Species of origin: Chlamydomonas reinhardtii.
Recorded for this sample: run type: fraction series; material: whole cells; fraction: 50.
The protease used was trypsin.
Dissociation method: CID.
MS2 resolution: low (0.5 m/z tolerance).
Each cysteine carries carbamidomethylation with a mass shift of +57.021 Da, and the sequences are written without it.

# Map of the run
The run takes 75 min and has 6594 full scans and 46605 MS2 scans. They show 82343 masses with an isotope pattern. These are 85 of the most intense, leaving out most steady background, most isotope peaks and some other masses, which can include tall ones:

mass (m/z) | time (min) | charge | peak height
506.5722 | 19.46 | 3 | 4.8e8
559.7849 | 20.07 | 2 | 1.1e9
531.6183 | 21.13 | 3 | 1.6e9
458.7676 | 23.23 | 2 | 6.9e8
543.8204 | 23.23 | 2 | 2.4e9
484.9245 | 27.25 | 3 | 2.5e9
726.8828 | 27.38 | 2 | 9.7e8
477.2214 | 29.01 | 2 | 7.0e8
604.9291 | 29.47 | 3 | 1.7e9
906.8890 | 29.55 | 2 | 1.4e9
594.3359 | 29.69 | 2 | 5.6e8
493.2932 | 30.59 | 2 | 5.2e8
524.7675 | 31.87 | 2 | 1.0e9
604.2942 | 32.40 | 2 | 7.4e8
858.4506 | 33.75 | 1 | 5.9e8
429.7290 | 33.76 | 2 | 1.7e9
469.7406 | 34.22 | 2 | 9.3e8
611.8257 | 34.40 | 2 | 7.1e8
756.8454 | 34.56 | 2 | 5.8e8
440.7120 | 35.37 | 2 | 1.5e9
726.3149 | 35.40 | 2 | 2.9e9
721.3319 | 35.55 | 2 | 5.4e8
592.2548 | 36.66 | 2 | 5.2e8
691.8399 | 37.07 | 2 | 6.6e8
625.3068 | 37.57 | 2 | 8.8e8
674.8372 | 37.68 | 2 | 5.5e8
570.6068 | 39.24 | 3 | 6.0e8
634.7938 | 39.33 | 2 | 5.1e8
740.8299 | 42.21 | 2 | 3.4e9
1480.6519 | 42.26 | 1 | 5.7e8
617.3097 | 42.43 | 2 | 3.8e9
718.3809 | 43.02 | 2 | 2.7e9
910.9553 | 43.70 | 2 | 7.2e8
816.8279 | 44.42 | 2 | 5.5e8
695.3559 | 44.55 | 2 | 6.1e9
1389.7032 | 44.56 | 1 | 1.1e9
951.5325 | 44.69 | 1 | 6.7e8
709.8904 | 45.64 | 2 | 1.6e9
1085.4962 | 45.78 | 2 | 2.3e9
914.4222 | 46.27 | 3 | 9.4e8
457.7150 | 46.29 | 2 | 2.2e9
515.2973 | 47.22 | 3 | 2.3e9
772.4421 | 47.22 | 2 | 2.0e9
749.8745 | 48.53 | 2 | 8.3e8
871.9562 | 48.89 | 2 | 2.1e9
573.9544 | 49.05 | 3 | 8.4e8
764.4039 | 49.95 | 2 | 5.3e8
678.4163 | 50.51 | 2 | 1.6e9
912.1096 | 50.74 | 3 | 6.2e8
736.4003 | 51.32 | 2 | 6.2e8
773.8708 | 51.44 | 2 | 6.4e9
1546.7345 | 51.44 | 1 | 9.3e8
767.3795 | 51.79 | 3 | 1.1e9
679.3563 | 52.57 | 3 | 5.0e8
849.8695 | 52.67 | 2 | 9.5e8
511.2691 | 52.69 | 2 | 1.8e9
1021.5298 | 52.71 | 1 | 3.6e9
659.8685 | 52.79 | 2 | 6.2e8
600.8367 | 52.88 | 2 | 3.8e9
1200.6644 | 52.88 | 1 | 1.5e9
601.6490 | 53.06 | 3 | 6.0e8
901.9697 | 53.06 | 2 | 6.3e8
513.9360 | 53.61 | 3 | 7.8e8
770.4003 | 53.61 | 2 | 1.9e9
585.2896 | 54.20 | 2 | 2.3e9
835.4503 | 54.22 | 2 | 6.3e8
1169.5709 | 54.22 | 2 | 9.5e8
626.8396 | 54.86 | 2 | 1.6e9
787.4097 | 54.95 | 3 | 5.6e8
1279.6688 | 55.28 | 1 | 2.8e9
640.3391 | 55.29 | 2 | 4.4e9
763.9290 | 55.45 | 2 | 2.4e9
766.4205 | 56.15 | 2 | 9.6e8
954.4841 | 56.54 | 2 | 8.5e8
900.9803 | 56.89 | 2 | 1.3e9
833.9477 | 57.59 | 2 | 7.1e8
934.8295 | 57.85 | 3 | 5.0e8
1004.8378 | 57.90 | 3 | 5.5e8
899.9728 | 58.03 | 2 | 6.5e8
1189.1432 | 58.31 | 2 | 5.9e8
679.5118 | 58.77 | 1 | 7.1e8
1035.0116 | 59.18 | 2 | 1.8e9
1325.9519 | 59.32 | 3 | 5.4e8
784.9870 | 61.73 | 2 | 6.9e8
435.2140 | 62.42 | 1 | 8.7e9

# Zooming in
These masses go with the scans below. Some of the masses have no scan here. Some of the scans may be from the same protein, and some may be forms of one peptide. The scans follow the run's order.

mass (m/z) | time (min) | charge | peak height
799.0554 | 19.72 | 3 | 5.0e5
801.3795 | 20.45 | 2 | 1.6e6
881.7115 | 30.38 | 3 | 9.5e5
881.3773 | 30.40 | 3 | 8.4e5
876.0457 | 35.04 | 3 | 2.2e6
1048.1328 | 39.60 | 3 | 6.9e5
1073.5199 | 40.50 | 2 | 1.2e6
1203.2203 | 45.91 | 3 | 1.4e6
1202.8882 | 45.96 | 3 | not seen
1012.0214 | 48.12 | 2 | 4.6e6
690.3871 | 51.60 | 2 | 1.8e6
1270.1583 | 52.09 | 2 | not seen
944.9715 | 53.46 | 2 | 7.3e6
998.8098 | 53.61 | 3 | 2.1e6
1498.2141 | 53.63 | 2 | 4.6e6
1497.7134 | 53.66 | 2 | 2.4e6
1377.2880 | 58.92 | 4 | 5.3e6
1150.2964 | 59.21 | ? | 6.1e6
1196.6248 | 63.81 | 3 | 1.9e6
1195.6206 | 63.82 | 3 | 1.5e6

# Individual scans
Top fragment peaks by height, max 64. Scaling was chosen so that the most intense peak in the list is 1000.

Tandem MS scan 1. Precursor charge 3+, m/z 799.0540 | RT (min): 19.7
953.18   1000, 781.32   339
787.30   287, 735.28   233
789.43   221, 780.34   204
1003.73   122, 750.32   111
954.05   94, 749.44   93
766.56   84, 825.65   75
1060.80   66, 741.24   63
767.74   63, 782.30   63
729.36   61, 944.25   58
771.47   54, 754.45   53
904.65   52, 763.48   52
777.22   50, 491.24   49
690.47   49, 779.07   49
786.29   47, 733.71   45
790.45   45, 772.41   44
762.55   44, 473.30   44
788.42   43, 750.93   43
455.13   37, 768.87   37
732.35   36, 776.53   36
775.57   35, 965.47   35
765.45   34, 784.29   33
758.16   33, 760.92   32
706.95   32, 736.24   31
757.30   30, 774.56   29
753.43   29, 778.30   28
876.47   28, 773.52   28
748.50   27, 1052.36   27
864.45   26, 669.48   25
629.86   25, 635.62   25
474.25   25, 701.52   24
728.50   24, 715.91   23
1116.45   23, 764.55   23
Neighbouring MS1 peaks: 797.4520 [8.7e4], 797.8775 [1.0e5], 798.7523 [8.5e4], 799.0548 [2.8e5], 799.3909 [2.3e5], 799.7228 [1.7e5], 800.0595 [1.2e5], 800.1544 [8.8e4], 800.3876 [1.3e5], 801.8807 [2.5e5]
Match: SSTNTPGTGGRPMSVTGTQTASATK
Confidence: 90%
Not ruled out: none found
Source protein: Calponin-homology (CH) domain-containing protein (CHLRE_17g720500v5, A0A2K3CQA4)
Peak identities:
  953.18 y20^2
  735.28 y23-H2O^3
  789.43 y8-H2O
  1003.73 y21^2
  766.56 b16^2
  491.24 b5
  965.47 y10
  864.45 y9

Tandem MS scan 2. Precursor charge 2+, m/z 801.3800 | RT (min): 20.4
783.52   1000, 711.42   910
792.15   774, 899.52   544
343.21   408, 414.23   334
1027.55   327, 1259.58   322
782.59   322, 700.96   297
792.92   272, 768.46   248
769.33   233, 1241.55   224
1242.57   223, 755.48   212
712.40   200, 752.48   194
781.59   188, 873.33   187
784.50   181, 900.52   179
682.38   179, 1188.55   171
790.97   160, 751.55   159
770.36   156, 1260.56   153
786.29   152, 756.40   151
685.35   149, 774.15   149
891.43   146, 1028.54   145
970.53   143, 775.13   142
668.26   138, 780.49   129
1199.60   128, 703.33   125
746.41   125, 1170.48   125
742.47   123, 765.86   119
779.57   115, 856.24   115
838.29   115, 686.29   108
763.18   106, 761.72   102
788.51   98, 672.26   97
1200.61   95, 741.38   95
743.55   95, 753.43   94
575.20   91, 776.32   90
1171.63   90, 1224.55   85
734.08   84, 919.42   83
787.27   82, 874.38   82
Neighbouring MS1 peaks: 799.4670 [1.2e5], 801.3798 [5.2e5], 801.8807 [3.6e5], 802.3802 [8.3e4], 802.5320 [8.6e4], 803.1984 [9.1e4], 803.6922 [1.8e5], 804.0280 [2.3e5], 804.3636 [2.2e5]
Match: SNGGSGDGATSPSLAPAR
Confidence: 99%
Not ruled out: none found
Source protein: Calponin-homology (CH) domain-containing protein (CHLRE_17g720500v5, A0A2K3CQA4)
Peak identities:
  711.42 y7
  792.15 precursor-H2O^2
  899.52 y9
  343.21 y3
  414.23 y4
  1027.55 y11
  1259.58 b15
  700.96 y16^2
  1241.55 b15-H2O
  712.40 y7 iso1
  873.33 b11-H2O
  900.52 y9 iso1
  1188.55 b14
  1260.56 b15 iso1
  786.29 b10-H2O
  685.35 b9-H2O
  891.43 b11
  1028.54 y11 iso1
  970.53 y10
  780.49 y8-H2O
  1199.60 y13
  703.33 b9
  1170.48 b14-H2O
  1200.61 y13 iso1
  575.20 b7
  1171.63 b14-H2O iso1
  874.38 b11-H2O iso1

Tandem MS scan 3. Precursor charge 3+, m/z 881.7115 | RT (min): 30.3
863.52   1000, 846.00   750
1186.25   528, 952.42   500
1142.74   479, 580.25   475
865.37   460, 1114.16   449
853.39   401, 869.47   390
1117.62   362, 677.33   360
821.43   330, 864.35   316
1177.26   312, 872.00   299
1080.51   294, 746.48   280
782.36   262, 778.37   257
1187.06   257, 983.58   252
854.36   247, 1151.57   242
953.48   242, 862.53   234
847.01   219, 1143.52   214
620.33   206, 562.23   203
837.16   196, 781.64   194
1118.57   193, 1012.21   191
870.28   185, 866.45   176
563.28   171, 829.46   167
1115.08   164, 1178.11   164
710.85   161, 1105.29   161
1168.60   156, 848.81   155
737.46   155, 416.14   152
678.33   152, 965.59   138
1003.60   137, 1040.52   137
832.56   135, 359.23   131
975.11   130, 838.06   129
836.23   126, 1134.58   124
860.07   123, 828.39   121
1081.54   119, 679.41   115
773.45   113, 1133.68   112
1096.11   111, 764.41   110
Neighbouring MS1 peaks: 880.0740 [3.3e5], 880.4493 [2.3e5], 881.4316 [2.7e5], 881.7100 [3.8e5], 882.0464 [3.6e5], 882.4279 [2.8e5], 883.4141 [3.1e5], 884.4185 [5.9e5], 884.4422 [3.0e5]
Match: GFGM(+15.99)HDASTQDEQAAQSSTGGFGSPR via the M+1 peak
Confidence: 99%
Not ruled out: none found
Source protein: Calponin-homology (CH) domain-containing protein (CHLRE_17g720500v5, A0A2K3CQA4)
Peak identities:
  846.00 b16^2
  1186.25 b24^2
  952.42 y10
  1142.74 b23^2
  865.37 y9
  1114.16 b22^2
  1117.62 y22^2
  677.33 y7
  1080.51 y11
  746.48 b14^2
  778.37 y8
  983.58 b19^2
  1151.57 y12
  953.48 y10 iso1
  620.33 y6
  1012.21 b20^2
  866.45 y9 iso1
  563.28 y5
  710.85 b13^2
  737.46 b14-H2O^2
  416.14 y4
  678.33 y7 iso1
  359.23 y3
  1081.54 y11 iso1

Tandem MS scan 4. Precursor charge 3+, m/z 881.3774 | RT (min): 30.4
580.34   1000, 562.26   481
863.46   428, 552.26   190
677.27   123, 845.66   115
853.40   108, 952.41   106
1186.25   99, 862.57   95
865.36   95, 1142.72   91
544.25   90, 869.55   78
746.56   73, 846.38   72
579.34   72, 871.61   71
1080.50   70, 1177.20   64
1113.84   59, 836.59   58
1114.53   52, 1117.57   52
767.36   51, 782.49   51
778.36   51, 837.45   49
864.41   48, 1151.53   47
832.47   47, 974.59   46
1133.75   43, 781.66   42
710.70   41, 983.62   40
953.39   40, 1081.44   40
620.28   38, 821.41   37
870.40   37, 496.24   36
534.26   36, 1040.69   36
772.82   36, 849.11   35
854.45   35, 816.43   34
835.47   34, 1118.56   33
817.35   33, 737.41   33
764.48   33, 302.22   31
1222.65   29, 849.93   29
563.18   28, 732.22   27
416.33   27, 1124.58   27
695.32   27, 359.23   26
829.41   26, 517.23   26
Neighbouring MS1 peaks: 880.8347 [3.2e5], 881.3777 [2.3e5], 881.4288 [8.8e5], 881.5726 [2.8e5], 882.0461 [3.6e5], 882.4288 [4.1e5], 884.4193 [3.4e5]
Match: GFGM(+15.99)HDASTQDEQAAQSSTGGFGSPR
Confidence: 99%
Not ruled out: none found
Source protein: Calponin-homology (CH) domain-containing protein (CHLRE_17g720500v5, A0A2K3CQA4)
Peak identities:
  677.27 y7
  845.66 b16^2
  952.41 y10
  1186.25 b24^2
  865.36 y9
  1142.72 b23^2
  1080.50 y11
  1117.57 y22^2
  778.36 y8
  1151.53 y12
  710.70 b13^2
  953.39 y10 iso1
  1081.44 y11 iso1
  620.28 y6
  1222.65 y13
  732.22 b7
  416.33 y4
  359.23 y3

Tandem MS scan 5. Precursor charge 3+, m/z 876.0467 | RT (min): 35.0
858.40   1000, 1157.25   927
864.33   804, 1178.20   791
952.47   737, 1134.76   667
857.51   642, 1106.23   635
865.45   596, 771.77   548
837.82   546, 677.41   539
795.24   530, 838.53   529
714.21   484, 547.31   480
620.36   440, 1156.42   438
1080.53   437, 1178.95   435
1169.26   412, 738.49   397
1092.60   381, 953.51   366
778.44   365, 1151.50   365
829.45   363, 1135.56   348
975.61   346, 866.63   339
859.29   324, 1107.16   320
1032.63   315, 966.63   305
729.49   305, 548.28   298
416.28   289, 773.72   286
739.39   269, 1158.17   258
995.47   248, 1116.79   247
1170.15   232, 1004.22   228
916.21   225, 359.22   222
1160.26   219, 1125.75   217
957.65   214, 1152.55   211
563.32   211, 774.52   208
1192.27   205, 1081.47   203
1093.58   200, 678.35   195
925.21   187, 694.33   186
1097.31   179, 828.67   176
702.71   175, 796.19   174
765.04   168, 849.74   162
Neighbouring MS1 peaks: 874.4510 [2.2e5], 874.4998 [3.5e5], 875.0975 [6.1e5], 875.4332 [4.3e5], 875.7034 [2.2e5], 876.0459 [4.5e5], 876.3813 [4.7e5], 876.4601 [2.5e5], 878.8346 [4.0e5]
Against scan 4, this peptide measures about 15.99 Da lighter. Shared peaks include that scan's y4, y6, y7, y8, y9, y10, y11 and y12. Moved by the same mass, divided by the ion's charge: that scan's b13^2 to 702.71, b16^2 to 837.82, b23^2 to 1134.76, b24^2 to 1178.20.
Match: GFGMHDASTQDEQAAQSSTGGFGSPR
Confidence: 99%
Not ruled out: none found
Source protein: Calponin-homology (CH) domain-containing protein (CHLRE_17g720500v5, A0A2K3CQA4)
Peak identities:
  1178.20 b24^2
  952.47 y10
  1134.76 b23^2
  1106.23 b22^2
  865.45 y9
  837.82 b16^2
  677.41 y7
  620.36 y6
  1080.53 y11
  738.49 b14^2
  953.51 y10 iso1
  778.44 y8
  1151.50 y12
  975.61 b19^2
  866.63 y9 iso1
  1032.63 b21^2
  416.28 y4
  773.72 b15^2
  1004.22 b20^2
  359.22 y3
  1152.55 y12 iso1
  563.32 y5
  1081.47 y11 iso1
  678.35 y7 iso1
  925.21 b18^2
  702.71 b13^2
  765.04 b15-H2O^2

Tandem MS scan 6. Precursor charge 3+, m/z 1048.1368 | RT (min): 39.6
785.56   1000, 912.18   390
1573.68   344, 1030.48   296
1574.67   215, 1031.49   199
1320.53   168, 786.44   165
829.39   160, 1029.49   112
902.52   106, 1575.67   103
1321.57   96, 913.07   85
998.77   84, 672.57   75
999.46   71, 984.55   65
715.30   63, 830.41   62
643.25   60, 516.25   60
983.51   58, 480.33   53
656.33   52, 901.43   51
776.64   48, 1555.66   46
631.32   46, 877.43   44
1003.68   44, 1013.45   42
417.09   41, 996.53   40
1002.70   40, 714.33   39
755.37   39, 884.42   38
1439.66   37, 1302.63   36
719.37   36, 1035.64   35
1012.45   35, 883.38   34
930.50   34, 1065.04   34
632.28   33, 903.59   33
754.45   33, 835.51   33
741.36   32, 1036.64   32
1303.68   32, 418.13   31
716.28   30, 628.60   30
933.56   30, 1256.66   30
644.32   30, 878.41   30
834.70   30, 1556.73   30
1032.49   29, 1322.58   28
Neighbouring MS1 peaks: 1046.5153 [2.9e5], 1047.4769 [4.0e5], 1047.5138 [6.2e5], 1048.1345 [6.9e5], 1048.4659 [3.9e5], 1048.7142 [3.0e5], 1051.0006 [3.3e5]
Match: SEAGVTDMGDGDGQPGVPESPGATTPGPSASASR
Confidence: 60%
Not ruled out: none found
Source protein: Calponin-homology (CH) domain-containing protein (CHLRE_17g720500v5, A0A2K3CQA4), if the peptide is right
Peak identities:
  785.56 y17^2
  912.18 y20^2
  1573.68 b17
  1574.67 b17 iso1
  1320.53 b14
  829.39 y9
  1321.57 b14 iso1
  715.30 y8-NH3
  1555.66 b17-H2O
  1013.45 y11-H2O
  714.33 y8-H2O
  930.50 y10
  716.28 y8-NH3 iso1
  1256.66 y14
  1556.73 b17-H2O iso1

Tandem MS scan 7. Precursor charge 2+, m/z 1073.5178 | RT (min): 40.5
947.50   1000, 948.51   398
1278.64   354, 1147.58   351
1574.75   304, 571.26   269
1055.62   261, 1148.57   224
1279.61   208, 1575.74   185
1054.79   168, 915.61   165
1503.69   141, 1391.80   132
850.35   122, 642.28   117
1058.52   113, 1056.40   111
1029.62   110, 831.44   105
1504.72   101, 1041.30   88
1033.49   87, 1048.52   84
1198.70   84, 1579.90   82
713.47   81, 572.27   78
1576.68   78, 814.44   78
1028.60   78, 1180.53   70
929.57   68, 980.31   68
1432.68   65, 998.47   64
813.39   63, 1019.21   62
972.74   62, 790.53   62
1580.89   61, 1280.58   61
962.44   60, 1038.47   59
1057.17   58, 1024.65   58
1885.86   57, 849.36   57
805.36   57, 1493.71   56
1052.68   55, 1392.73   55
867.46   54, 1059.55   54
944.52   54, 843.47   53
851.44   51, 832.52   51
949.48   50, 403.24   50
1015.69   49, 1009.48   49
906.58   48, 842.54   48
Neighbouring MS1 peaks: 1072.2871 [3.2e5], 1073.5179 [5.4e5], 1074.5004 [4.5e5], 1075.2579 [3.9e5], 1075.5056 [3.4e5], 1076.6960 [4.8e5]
Match: SLDSYSTLMAEPHAAPAAAGGK via the M+1 peak
Confidence: 99%
Not ruled out: none found
Source protein: Calponin-homology (CH) domain-containing protein (CHLRE_17g720500v5, A0A2K3CQA4)
Peak identities:
  947.50 y11
  948.51 y11 iso1
  1278.64 y14
  1147.58 y13
  1574.75 b15
  571.26 y7
  1148.57 y13 iso1
  1279.61 y14 iso1
  1575.74 b15 iso1
  915.61 y19^2
  1503.69 b14
  1391.80 y15
  850.35 y10
  642.28 y8
  1058.52 y12-H2O
  1029.62 y21^2
  1504.72 b14 iso1
  1041.30 a10
  1198.70 b11
  1579.90 y17
  713.47 y9
  572.27 y7 iso1
  1180.53 b11-H2O
  929.57 y11-H2O
  980.31 b9-H2O
  1432.68 b13
  998.47 b9
  790.53 y17^2
  1580.89 y17 iso1
  849.36 b8-H2O
  1392.73 y15 iso1
  867.46 b8
  851.44 y10 iso1
  906.58 y19-H2O^2

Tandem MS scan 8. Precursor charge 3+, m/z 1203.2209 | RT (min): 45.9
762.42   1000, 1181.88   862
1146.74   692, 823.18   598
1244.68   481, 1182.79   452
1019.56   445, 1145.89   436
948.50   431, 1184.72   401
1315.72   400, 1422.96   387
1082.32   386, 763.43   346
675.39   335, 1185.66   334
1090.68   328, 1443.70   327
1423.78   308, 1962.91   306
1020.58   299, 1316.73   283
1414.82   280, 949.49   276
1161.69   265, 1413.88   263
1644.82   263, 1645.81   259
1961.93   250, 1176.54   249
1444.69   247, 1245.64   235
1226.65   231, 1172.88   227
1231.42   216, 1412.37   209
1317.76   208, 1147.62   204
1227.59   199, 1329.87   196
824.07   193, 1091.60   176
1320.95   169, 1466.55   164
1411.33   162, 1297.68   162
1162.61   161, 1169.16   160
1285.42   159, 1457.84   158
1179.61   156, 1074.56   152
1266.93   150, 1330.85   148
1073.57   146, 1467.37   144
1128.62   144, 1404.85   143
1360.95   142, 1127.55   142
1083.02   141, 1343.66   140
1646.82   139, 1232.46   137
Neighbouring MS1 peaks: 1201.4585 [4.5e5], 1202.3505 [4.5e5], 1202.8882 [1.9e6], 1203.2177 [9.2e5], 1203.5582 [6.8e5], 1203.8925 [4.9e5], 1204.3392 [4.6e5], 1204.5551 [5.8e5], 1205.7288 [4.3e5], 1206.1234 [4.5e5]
Match: TSGPGNEAATSTAVAGAGTSDGTPSGN(+0.98)GAAAAWSPTLCGK via the M+1 peak
Confidence: 85%
Not ruled out: none found
Source protein: Calponin-homology (CH) domain-containing protein (CHLRE_17g720500v5, A0A2K3CQA4)
Peak identities:
  762.42 y7
  1181.88 y26^2
  1146.74 y25^2
  1244.68 b14
  1019.56 y9
  948.50 y8
  1315.72 b15
  1422.96 b33^2
  1082.32 y23^2
  763.43 y7 iso1
  675.39 y6
  1090.68 y10
  1443.70 b17
  1962.91 b23 iso1
  1020.58 y9 iso1
  1316.73 b15 iso1
  949.49 y8 iso1
  1161.69 y11
  1645.81 y17
  1961.93 b23
  1245.64 b14 iso1
  1226.65 b14-H2O
  1091.60 y10 iso1
  1297.68 b15-H2O
  1162.61 y11 iso1
  1457.84 b34-H2O^2
  1074.56 b12
  1128.62 b13-NH3
  1404.85 y14
  1127.55 b13-H2O
  1646.82 y17 iso1

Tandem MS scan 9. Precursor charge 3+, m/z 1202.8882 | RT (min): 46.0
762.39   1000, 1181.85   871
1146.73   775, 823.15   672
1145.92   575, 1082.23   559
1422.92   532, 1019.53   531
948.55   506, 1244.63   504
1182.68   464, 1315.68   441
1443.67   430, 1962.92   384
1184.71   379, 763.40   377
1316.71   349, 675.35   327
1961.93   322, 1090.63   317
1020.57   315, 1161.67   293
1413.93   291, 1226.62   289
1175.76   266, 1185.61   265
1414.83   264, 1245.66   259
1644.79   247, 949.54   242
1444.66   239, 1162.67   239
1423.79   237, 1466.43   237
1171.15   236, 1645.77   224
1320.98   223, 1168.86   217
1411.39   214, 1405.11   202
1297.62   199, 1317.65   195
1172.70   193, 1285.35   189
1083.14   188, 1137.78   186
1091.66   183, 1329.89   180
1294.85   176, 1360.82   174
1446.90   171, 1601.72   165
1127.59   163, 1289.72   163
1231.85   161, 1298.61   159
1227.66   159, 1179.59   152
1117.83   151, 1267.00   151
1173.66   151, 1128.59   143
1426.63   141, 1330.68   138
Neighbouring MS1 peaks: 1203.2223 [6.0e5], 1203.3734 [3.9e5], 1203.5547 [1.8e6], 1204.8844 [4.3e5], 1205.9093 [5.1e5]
Match: TSGPGNEAATSTAVAGAGTSDGTPSGN(+0.98)GAAAAWSPTLCGK
Confidence: 85%
Not ruled out: TSGPGNEAATSTAVAGAGTSDGTPSGNGAAAAWSPTLCGK via the M+1 peak - 5%
A deamidated peptide is hard to tell from a heavier isotope of the unmodified one.
Source protein: Calponin-homology (CH) domain-containing protein (CHLRE_17g720500v5, A0A2K3CQA4)
Peak identities, taking the likeliest candidate:
  762.39 y7
  1181.85 y26^2
  1146.73 y25^2
  1422.92 b33^2
  1019.53 y9
  948.55 y8
  1244.63 b14
  1315.68 b15
  1443.67 b17
  1962.92 b23 iso1
  763.40 y7 iso1
  1316.71 b15 iso1
  675.35 y6
  1961.93 b23
  1090.63 y10
  1020.57 y9 iso1
  1161.67 y11
  1226.62 b14-H2O
  1245.66 b14 iso1
  949.54 y8 iso1
  1162.67 y11 iso1
  1297.62 b15-H2O
  1137.78 y25-H2O^2
  1091.66 y10 iso1
  1294.85 b31^2
  1601.72 b19
  1127.59 b13-H2O
  1289.72 y13
  1231.85 y27^2
  1227.66 b14-H2O iso1
  1267.00 y28^2
  1128.59 b13-H2O iso1
  1426.63 b17-NH3

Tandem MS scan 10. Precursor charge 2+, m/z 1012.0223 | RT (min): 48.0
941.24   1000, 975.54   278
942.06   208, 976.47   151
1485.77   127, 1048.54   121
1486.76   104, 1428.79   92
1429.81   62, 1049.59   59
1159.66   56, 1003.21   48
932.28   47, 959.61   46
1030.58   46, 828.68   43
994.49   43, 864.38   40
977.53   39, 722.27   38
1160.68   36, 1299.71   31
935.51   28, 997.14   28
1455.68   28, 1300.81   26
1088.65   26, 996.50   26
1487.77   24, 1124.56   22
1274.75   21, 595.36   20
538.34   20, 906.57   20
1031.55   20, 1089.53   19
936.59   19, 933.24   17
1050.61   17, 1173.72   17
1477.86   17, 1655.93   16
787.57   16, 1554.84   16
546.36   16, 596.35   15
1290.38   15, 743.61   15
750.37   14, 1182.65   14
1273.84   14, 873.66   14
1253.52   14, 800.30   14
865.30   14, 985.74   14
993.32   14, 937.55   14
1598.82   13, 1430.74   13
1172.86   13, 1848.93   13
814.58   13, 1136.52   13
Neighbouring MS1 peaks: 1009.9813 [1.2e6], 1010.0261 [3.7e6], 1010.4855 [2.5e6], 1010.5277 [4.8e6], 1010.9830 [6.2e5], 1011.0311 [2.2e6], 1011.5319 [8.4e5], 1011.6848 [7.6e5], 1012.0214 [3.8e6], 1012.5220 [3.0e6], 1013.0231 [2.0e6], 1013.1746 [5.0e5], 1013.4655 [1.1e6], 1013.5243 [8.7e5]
Match: AAPGAGLGPGDALPQGFGTAAAR
Confidence: 99%
Not ruled out: none found
Source protein: Calponin-homology (CH) domain-containing protein (CHLRE_17g720500v5, A0A2K3CQA4)
Peak identities:
  941.24 y21^2
  975.54 y10
  976.47 y10 iso1
  1485.77 y16
  1048.54 b13
  1486.76 y16 iso1
  1428.79 y15
  1429.81 y15 iso1
  1049.59 b13 iso1
  1159.66 y12
  1003.21 precursor-H2O^2
  1030.58 b13-H2O
  828.68 y18^2
  864.38 b11
  1160.68 y12 iso1
  935.51 b12
  1088.65 y11
  1274.75 y13
  595.36 b8
  538.34 b7
  1031.55 b13-H2O iso1
  1089.53 y11 iso1
  936.59 b12 iso1
  546.36 y6
  865.30 b11 iso1
  1848.93 b22

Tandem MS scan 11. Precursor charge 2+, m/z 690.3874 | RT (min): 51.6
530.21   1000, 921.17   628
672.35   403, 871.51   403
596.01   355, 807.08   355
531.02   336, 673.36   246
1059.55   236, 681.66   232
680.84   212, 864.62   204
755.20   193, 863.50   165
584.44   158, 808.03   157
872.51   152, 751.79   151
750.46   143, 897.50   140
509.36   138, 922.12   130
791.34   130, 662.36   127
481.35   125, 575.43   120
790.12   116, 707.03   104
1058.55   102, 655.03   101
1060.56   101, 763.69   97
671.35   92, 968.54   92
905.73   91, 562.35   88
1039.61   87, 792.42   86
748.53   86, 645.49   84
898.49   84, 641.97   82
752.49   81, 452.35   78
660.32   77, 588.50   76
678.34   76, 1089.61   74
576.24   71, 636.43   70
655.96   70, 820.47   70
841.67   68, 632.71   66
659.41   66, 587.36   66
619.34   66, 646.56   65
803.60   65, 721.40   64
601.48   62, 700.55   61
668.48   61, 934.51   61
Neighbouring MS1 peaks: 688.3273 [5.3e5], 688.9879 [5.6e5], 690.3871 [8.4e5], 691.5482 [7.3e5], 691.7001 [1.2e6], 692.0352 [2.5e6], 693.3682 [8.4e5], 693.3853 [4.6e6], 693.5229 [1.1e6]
Match: VLQAAFNALGFTK
Confidence: 90%
Not ruled out: none found
Source protein: Calponin-homology (CH) domain-containing protein (CHLRE_17g720500v5, A0A2K3CQA4)
Peak identities:
  681.66 precursor-H2O^2
  584.44 y11^2
  750.46 y7
  897.50 y8
  968.54 y9
  1039.61 y10
  898.49 y8 iso1
  452.35 y4
  636.43 y6
  619.34 y6-NH3

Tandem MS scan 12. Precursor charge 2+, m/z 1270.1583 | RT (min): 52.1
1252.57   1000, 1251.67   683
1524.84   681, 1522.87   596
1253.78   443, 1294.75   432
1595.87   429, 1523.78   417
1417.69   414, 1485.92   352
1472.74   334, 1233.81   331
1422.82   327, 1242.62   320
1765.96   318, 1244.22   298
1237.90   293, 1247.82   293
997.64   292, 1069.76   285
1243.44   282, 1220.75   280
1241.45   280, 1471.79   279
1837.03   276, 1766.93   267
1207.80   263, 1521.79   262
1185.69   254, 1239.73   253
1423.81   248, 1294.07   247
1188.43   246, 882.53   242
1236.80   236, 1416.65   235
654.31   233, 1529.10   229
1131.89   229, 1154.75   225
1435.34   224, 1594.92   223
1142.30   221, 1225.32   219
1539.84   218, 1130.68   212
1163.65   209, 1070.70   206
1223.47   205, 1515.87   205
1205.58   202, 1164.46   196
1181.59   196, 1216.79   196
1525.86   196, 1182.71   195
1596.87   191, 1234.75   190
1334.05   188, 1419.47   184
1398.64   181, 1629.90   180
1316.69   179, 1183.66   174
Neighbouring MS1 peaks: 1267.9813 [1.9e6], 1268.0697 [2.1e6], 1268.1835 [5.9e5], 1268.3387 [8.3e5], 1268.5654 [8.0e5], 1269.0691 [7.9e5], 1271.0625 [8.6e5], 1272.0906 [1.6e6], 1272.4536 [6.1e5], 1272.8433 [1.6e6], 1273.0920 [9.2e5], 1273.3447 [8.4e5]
Match: ATAANTTAAGLATGIAALDIDHDVAGR via the M+2 peak
Confidence: 90%
Not ruled out: none found
Source protein: Calponin-homology (CH) domain-containing protein (CHLRE_17g720500v5, A0A2K3CQA4)
Peak identities:
  1252.57 y12
  1522.87 b18-H2O
  1523.78 y15
  1233.81 y26^2
  1422.82 y14
  997.64 y9 or b12-NH3
  1423.81 y14 iso1
  882.53 y8
  654.31 y6
  1154.75 b14-H2O
  1594.92 y16
  1163.65 y11-H2O
  1181.59 y11

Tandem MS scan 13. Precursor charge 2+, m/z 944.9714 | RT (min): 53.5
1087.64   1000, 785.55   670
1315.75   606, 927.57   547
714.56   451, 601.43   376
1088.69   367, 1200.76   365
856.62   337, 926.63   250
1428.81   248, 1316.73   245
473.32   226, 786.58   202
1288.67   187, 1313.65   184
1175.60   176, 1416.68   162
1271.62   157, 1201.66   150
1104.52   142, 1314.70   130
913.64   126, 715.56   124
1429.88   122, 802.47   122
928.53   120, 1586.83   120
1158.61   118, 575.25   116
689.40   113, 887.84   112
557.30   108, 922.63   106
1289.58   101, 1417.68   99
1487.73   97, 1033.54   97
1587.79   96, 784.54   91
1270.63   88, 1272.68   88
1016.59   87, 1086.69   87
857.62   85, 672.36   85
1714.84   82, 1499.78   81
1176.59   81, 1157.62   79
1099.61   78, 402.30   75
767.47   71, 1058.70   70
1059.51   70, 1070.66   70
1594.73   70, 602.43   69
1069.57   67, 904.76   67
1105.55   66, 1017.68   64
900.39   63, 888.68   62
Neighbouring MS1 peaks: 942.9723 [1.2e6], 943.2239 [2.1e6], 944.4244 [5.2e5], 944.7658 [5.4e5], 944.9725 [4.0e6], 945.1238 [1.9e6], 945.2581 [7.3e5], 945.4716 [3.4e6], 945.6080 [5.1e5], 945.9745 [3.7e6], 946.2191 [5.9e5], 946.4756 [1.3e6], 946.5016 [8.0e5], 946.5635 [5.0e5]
Match: NMGSALDICAAALQAVQR
Confidence: 99%
Not ruled out: none found
Source protein: Calponin-homology (CH) domain-containing protein (CHLRE_17g720500v5, A0A2K3CQA4)
Peak identities:
  1087.64 y10
  785.55 y7
  1315.75 y12
  927.57 y9
  714.56 y6
  601.43 y5
  1088.69 y10 iso1
  1200.76 y11
  856.62 y8
  1428.81 y13
  1316.73 y12 iso1
  473.32 y4
  786.58 y7 iso1
  1288.67 b13
  1175.60 b12
  1416.68 b14
  1271.62 b13-NH3
  1201.66 y11 iso1
  1104.52 b11
  715.56 y6 iso1
  1429.88 y13 iso1
  802.47 b8
  928.53 y9 iso1
  1586.83 b16 or y15
  1158.61 b12-NH3
  689.40 b7
  557.30 b6-NH3
  1289.58 b13 iso1
  1417.68 b14 iso1
  1487.73 b15
  1033.54 b10
  784.54 b8-H2O
  1270.63 b13-H2O
  1272.68 b13-NH3 iso1
  857.62 y8 iso1
  672.36 b7-NH3
  1714.84 b17
  1499.78 y14
  1176.59 b12 iso1
  1157.62 b12-H2O
  402.30 y3
  767.47 y7-H2O
  1070.66 y10-NH3
  602.43 y5 iso1
  1069.57 y10-H2O
  1105.55 b11 iso1

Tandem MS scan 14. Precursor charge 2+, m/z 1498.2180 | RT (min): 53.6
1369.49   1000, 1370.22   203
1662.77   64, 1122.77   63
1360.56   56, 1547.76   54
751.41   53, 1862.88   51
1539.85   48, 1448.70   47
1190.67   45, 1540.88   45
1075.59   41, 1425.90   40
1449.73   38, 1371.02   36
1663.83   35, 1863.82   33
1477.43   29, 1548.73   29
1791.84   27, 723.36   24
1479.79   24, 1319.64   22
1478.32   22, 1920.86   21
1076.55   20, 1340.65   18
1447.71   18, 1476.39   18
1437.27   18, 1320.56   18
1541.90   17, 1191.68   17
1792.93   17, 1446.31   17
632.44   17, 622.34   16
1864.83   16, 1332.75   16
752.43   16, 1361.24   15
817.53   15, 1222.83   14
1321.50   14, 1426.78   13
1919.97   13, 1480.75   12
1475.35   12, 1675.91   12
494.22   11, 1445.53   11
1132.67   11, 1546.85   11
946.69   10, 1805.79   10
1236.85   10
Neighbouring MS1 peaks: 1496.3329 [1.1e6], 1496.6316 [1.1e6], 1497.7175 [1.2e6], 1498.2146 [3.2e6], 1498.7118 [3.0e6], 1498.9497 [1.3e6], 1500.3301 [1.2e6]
Match: SGLPPVAEPGGGIAEDVEEDEENASVSALR via the M+1 peak
Confidence: 99%
Not ruled out: none found
Source protein: Calponin-homology (CH) domain-containing protein (CHLRE_17g720500v5, A0A2K3CQA4)
Peak identities:
  1369.49 y27^2
  1662.77 y15
  1122.77 y22^2
  1547.76 y14
  751.41 b8
  1862.88 y17
  1448.70 y13
  1190.67 y11
  1075.59 y10
  1425.90 y28^2
  1449.73 y13 iso1
  1663.83 y15 iso1
  1863.82 y17 iso1
  1548.73 y14 iso1
  1791.84 y16
  723.36 a8
  1319.64 y12
  1076.55 y10 iso1
  1447.71 b16
  1320.56 y12 iso1
  1191.68 y11 iso1
  1792.93 y16 iso1
  632.44 y6
  1332.75 b15
  752.43 b8 iso1
  817.53 y8
  1919.97 b20
  1132.67 b13
  1546.85 b17

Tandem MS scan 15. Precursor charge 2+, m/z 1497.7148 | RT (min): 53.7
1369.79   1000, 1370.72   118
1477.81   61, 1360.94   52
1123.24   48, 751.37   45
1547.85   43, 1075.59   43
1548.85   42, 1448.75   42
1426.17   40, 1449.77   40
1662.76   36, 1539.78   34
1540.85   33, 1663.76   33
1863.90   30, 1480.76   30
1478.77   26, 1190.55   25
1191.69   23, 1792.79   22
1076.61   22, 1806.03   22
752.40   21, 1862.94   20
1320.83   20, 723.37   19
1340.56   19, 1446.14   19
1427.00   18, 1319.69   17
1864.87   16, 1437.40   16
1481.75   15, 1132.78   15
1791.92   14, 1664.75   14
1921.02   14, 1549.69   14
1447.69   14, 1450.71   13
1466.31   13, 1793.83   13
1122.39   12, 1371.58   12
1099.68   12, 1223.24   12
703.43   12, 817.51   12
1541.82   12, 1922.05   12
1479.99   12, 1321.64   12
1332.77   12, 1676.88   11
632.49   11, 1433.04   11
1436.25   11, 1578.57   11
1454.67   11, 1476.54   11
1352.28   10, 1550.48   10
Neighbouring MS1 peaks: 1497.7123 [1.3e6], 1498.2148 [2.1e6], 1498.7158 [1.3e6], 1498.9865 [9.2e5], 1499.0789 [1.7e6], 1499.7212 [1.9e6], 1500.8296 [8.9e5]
Match: SGLPPVAEPGGGIAEDVEEDEENASVSALR
Confidence: 99%
Not ruled out: none found
Source protein: Calponin-homology (CH) domain-containing protein (CHLRE_17g720500v5, A0A2K3CQA4)
Peak identities:
  751.37 b8
  1547.85 y14
  1075.59 y10
  1548.85 y14 iso1
  1448.75 y13
  1449.77 y13 iso1
  1662.76 y15
  1663.76 y15 iso1
  1190.55 y11
  1191.69 y11 iso1
  1076.61 y10 iso1
  752.40 b8 iso1

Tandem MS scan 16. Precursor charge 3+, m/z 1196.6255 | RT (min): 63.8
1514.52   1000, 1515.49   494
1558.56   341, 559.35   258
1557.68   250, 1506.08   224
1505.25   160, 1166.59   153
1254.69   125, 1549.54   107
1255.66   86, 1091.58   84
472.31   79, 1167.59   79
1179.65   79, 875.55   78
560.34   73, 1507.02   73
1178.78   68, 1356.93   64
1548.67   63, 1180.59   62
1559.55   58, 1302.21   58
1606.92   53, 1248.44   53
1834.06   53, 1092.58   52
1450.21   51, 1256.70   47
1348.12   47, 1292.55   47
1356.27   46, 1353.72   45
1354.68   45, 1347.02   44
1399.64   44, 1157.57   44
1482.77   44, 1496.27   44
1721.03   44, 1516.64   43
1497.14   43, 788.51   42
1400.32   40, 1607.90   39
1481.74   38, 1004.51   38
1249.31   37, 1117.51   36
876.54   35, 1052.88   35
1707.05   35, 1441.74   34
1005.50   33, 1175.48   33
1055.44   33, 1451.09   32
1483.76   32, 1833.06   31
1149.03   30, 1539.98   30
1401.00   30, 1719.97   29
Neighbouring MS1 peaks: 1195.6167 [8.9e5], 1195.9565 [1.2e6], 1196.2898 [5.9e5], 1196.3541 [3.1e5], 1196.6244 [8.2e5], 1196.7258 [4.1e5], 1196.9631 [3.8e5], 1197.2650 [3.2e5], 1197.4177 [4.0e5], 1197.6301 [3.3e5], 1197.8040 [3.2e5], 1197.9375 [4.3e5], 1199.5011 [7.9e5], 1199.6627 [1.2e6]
Match: SLQDALQ(+0.98)TLLAHTTLLLGDVQVYSESTQSPEAR via the M+2 peak
Confidence: 40%
Not ruled out: SLQ(+0.98)DALQTLLAHTTLLLGDVQVYSESTQSPEAR via the M+2 peak - 35%; SLQDALQTLLAHTTLLLGDVQ(+0.98)VYSESTQSPEAR via the M+2 peak - 10%; SLQDALQTLLAHTTLLLGDVQVYSESTQSPEAR via the M+3 peak - 5%
A deamidated peptide is hard to tell from a heavier isotope of the unmodified one.
Source protein: Calponin-homology (CH) domain-containing protein (CHLRE_17g720500v5, A0A2K3CQA4)
Peak identities, taking the likeliest candidate:
  1514.52 b28^2
  559.35 y5
  1557.68 b29^2
  1506.08 b28-NH3^2
  1505.25 b28-H2O^2
  1166.59 b22^2
  1254.69 y11
  1255.66 y11 iso1
  1091.58 y10
  472.31 y4
  875.55 y8
  560.34 y5 iso1
  1248.44 b23^2
  1834.06 b17
  1092.58 y10 iso1
  1353.72 y12
  1354.68 y12 iso1
  1482.77 y13 iso1
  1721.03 b16
  788.51 y7
  1481.74 y13
  1004.51 y9
  876.54 y8 iso1

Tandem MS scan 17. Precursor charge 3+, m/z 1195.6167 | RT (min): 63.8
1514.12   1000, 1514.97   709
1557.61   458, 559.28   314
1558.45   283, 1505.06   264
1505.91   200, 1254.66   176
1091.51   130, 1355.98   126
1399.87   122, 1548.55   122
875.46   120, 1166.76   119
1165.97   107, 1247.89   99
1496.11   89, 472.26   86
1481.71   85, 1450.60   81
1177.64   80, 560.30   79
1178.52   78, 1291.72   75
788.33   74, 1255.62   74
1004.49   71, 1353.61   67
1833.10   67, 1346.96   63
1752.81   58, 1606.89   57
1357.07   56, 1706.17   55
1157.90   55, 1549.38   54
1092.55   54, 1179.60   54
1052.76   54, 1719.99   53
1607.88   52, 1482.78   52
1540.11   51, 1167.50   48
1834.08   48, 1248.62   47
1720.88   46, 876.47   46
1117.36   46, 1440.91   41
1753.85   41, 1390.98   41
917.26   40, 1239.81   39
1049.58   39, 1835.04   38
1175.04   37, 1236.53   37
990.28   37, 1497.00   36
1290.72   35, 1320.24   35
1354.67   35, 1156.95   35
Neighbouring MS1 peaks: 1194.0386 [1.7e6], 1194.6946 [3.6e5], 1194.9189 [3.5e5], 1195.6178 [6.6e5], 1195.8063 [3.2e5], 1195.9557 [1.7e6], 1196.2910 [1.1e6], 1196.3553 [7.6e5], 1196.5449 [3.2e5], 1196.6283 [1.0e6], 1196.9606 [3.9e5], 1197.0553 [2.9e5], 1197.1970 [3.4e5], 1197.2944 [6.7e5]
Match: SLQDALQTLLAHTTLLLGDVQVYSESTQSPEAR
Confidence: 90%
Not ruled out: none found
Source protein: Calponin-homology (CH) domain-containing protein (CHLRE_17g720500v5, A0A2K3CQA4)
Peak identities:
  1514.12 b28^2
  1557.61 b29^2
  559.28 y5
  1505.06 b28-H2O^2
  1254.66 y11
  1091.51 y10
  1355.98 b25^2
  1548.55 b29-H2O^2
  875.46 y8
  1247.89 b23^2
  472.26 y4
  1481.71 y13
  560.30 y5 iso1
  1291.72 b12
  788.33 y7
  1255.62 y11 iso1
  1004.49 y9
  1353.61 y12
  1833.10 b17
  1752.81 y16
  1606.89 b15
  1092.55 y10 iso1
  1052.76 b20^2
  1719.99 b16
  1607.88 b15 iso1
  1482.78 y13 iso1
  1834.08 b17 iso1
  1720.88 b16 iso1
  876.47 y8 iso1
  1440.91 b27-H2O^2
  1753.85 y16 iso1
  917.26 b17^2
  1236.53 y11-H2O
  990.28 y18^2
  1354.67 y12 iso1

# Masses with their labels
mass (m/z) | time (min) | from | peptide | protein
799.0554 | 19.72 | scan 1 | SSTNTPGTGGRPMSVTGTQTASATK | Calponin-homology (CH) domain-containing protein (A0A2K3CQA4)
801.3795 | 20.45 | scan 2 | SNGGSGDGATSPSLAPAR | Calponin-homology (CH) domain-containing protein (A0A2K3CQA4)
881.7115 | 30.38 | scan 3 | GFGM(+15.99)HDASTQDEQAAQSSTGGFGSPR via the M+1 peak | Calponin-homology (CH) domain-containing protein (A0A2K3CQA4)
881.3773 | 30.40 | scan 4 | GFGM(+15.99)HDASTQDEQAAQSSTGGFGSPR | Calponin-homology (CH) domain-containing protein (A0A2K3CQA4)
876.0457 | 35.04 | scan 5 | GFGMHDASTQDEQAAQSSTGGFGSPR | Calponin-homology (CH) domain-containing protein (A0A2K3CQA4)
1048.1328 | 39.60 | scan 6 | SEAGVTDMGDGDGQPGVPESPGATTPGPSASASR (uncertain) | Calponin-homology (CH) domain-containing protein (A0A2K3CQA4), if the peptide is right
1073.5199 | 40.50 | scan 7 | SLDSYSTLMAEPHAAPAAAGGK via the M+1 peak | Calponin-homology (CH) domain-containing protein (A0A2K3CQA4)
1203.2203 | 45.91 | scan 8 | TSGPGNEAATSTAVAGAGTSDGTPSGN(+0.98)GAAAAWSPTLCGK via the M+1 peak | Calponin-homology (CH) domain-containing protein (A0A2K3CQA4)
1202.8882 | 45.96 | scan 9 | TSGPGNEAATSTAVAGAGTSDGTPSGN(+0.98)GAAAAWSPTLCGK | Calponin-homology (CH) domain-containing protein (A0A2K3CQA4)
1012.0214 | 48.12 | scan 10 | AAPGAGLGPGDALPQGFGTAAAR | Calponin-homology (CH) domain-containing protein (A0A2K3CQA4)
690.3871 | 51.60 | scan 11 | VLQAAFNALGFTK | Calponin-homology (CH) domain-containing protein (A0A2K3CQA4)
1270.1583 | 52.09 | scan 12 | ATAANTTAAGLATGIAALDIDHDVAGR via the M+2 peak | Calponin-homology (CH) domain-containing protein (A0A2K3CQA4)
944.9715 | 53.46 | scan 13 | NMGSALDICAAALQAVQR | Calponin-homology (CH) domain-containing protein (A0A2K3CQA4)
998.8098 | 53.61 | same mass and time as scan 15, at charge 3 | SGLPPVAEPGGGIAEDVEEDEENASVSALR | Calponin-homology (CH) domain-containing protein (A0A2K3CQA4)
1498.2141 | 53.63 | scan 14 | SGLPPVAEPGGGIAEDVEEDEENASVSALR via the M+1 peak | Calponin-homology (CH) domain-containing protein (A0A2K3CQA4)
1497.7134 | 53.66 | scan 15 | SGLPPVAEPGGGIAEDVEEDEENASVSALR | Calponin-homology (CH) domain-containing protein (A0A2K3CQA4)
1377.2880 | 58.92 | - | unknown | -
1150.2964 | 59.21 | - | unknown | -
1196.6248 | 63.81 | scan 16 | SLQDALQ(+0.98)TLLAHTTLLLGDVQVYSESTQSPEAR via the M+2 peak (uncertain) | Calponin-homology (CH) domain-containing protein (A0A2K3CQA4)
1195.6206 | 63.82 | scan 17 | SLQDALQTLLAHTTLLLGDVQVYSESTQSPEAR | Calponin-homology (CH) domain-containing protein (A0A2K3CQA4)

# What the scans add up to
- Scans 1, 2, 3, 4, 5, 7, 8, 9, 10, 11, 12, 13, 14, 15, 16 and 17: 11 peptides of Calponin-homology (CH) domain-containing protein (CHLRE_17g720500v5, A0A2K3CQA4). These scans cover residues 83-95, 187-211, 356-408, 423-448, 593-619, 691-730, 732-771 and 774-824 of its 1288 residues. Scan 6 may belong here too.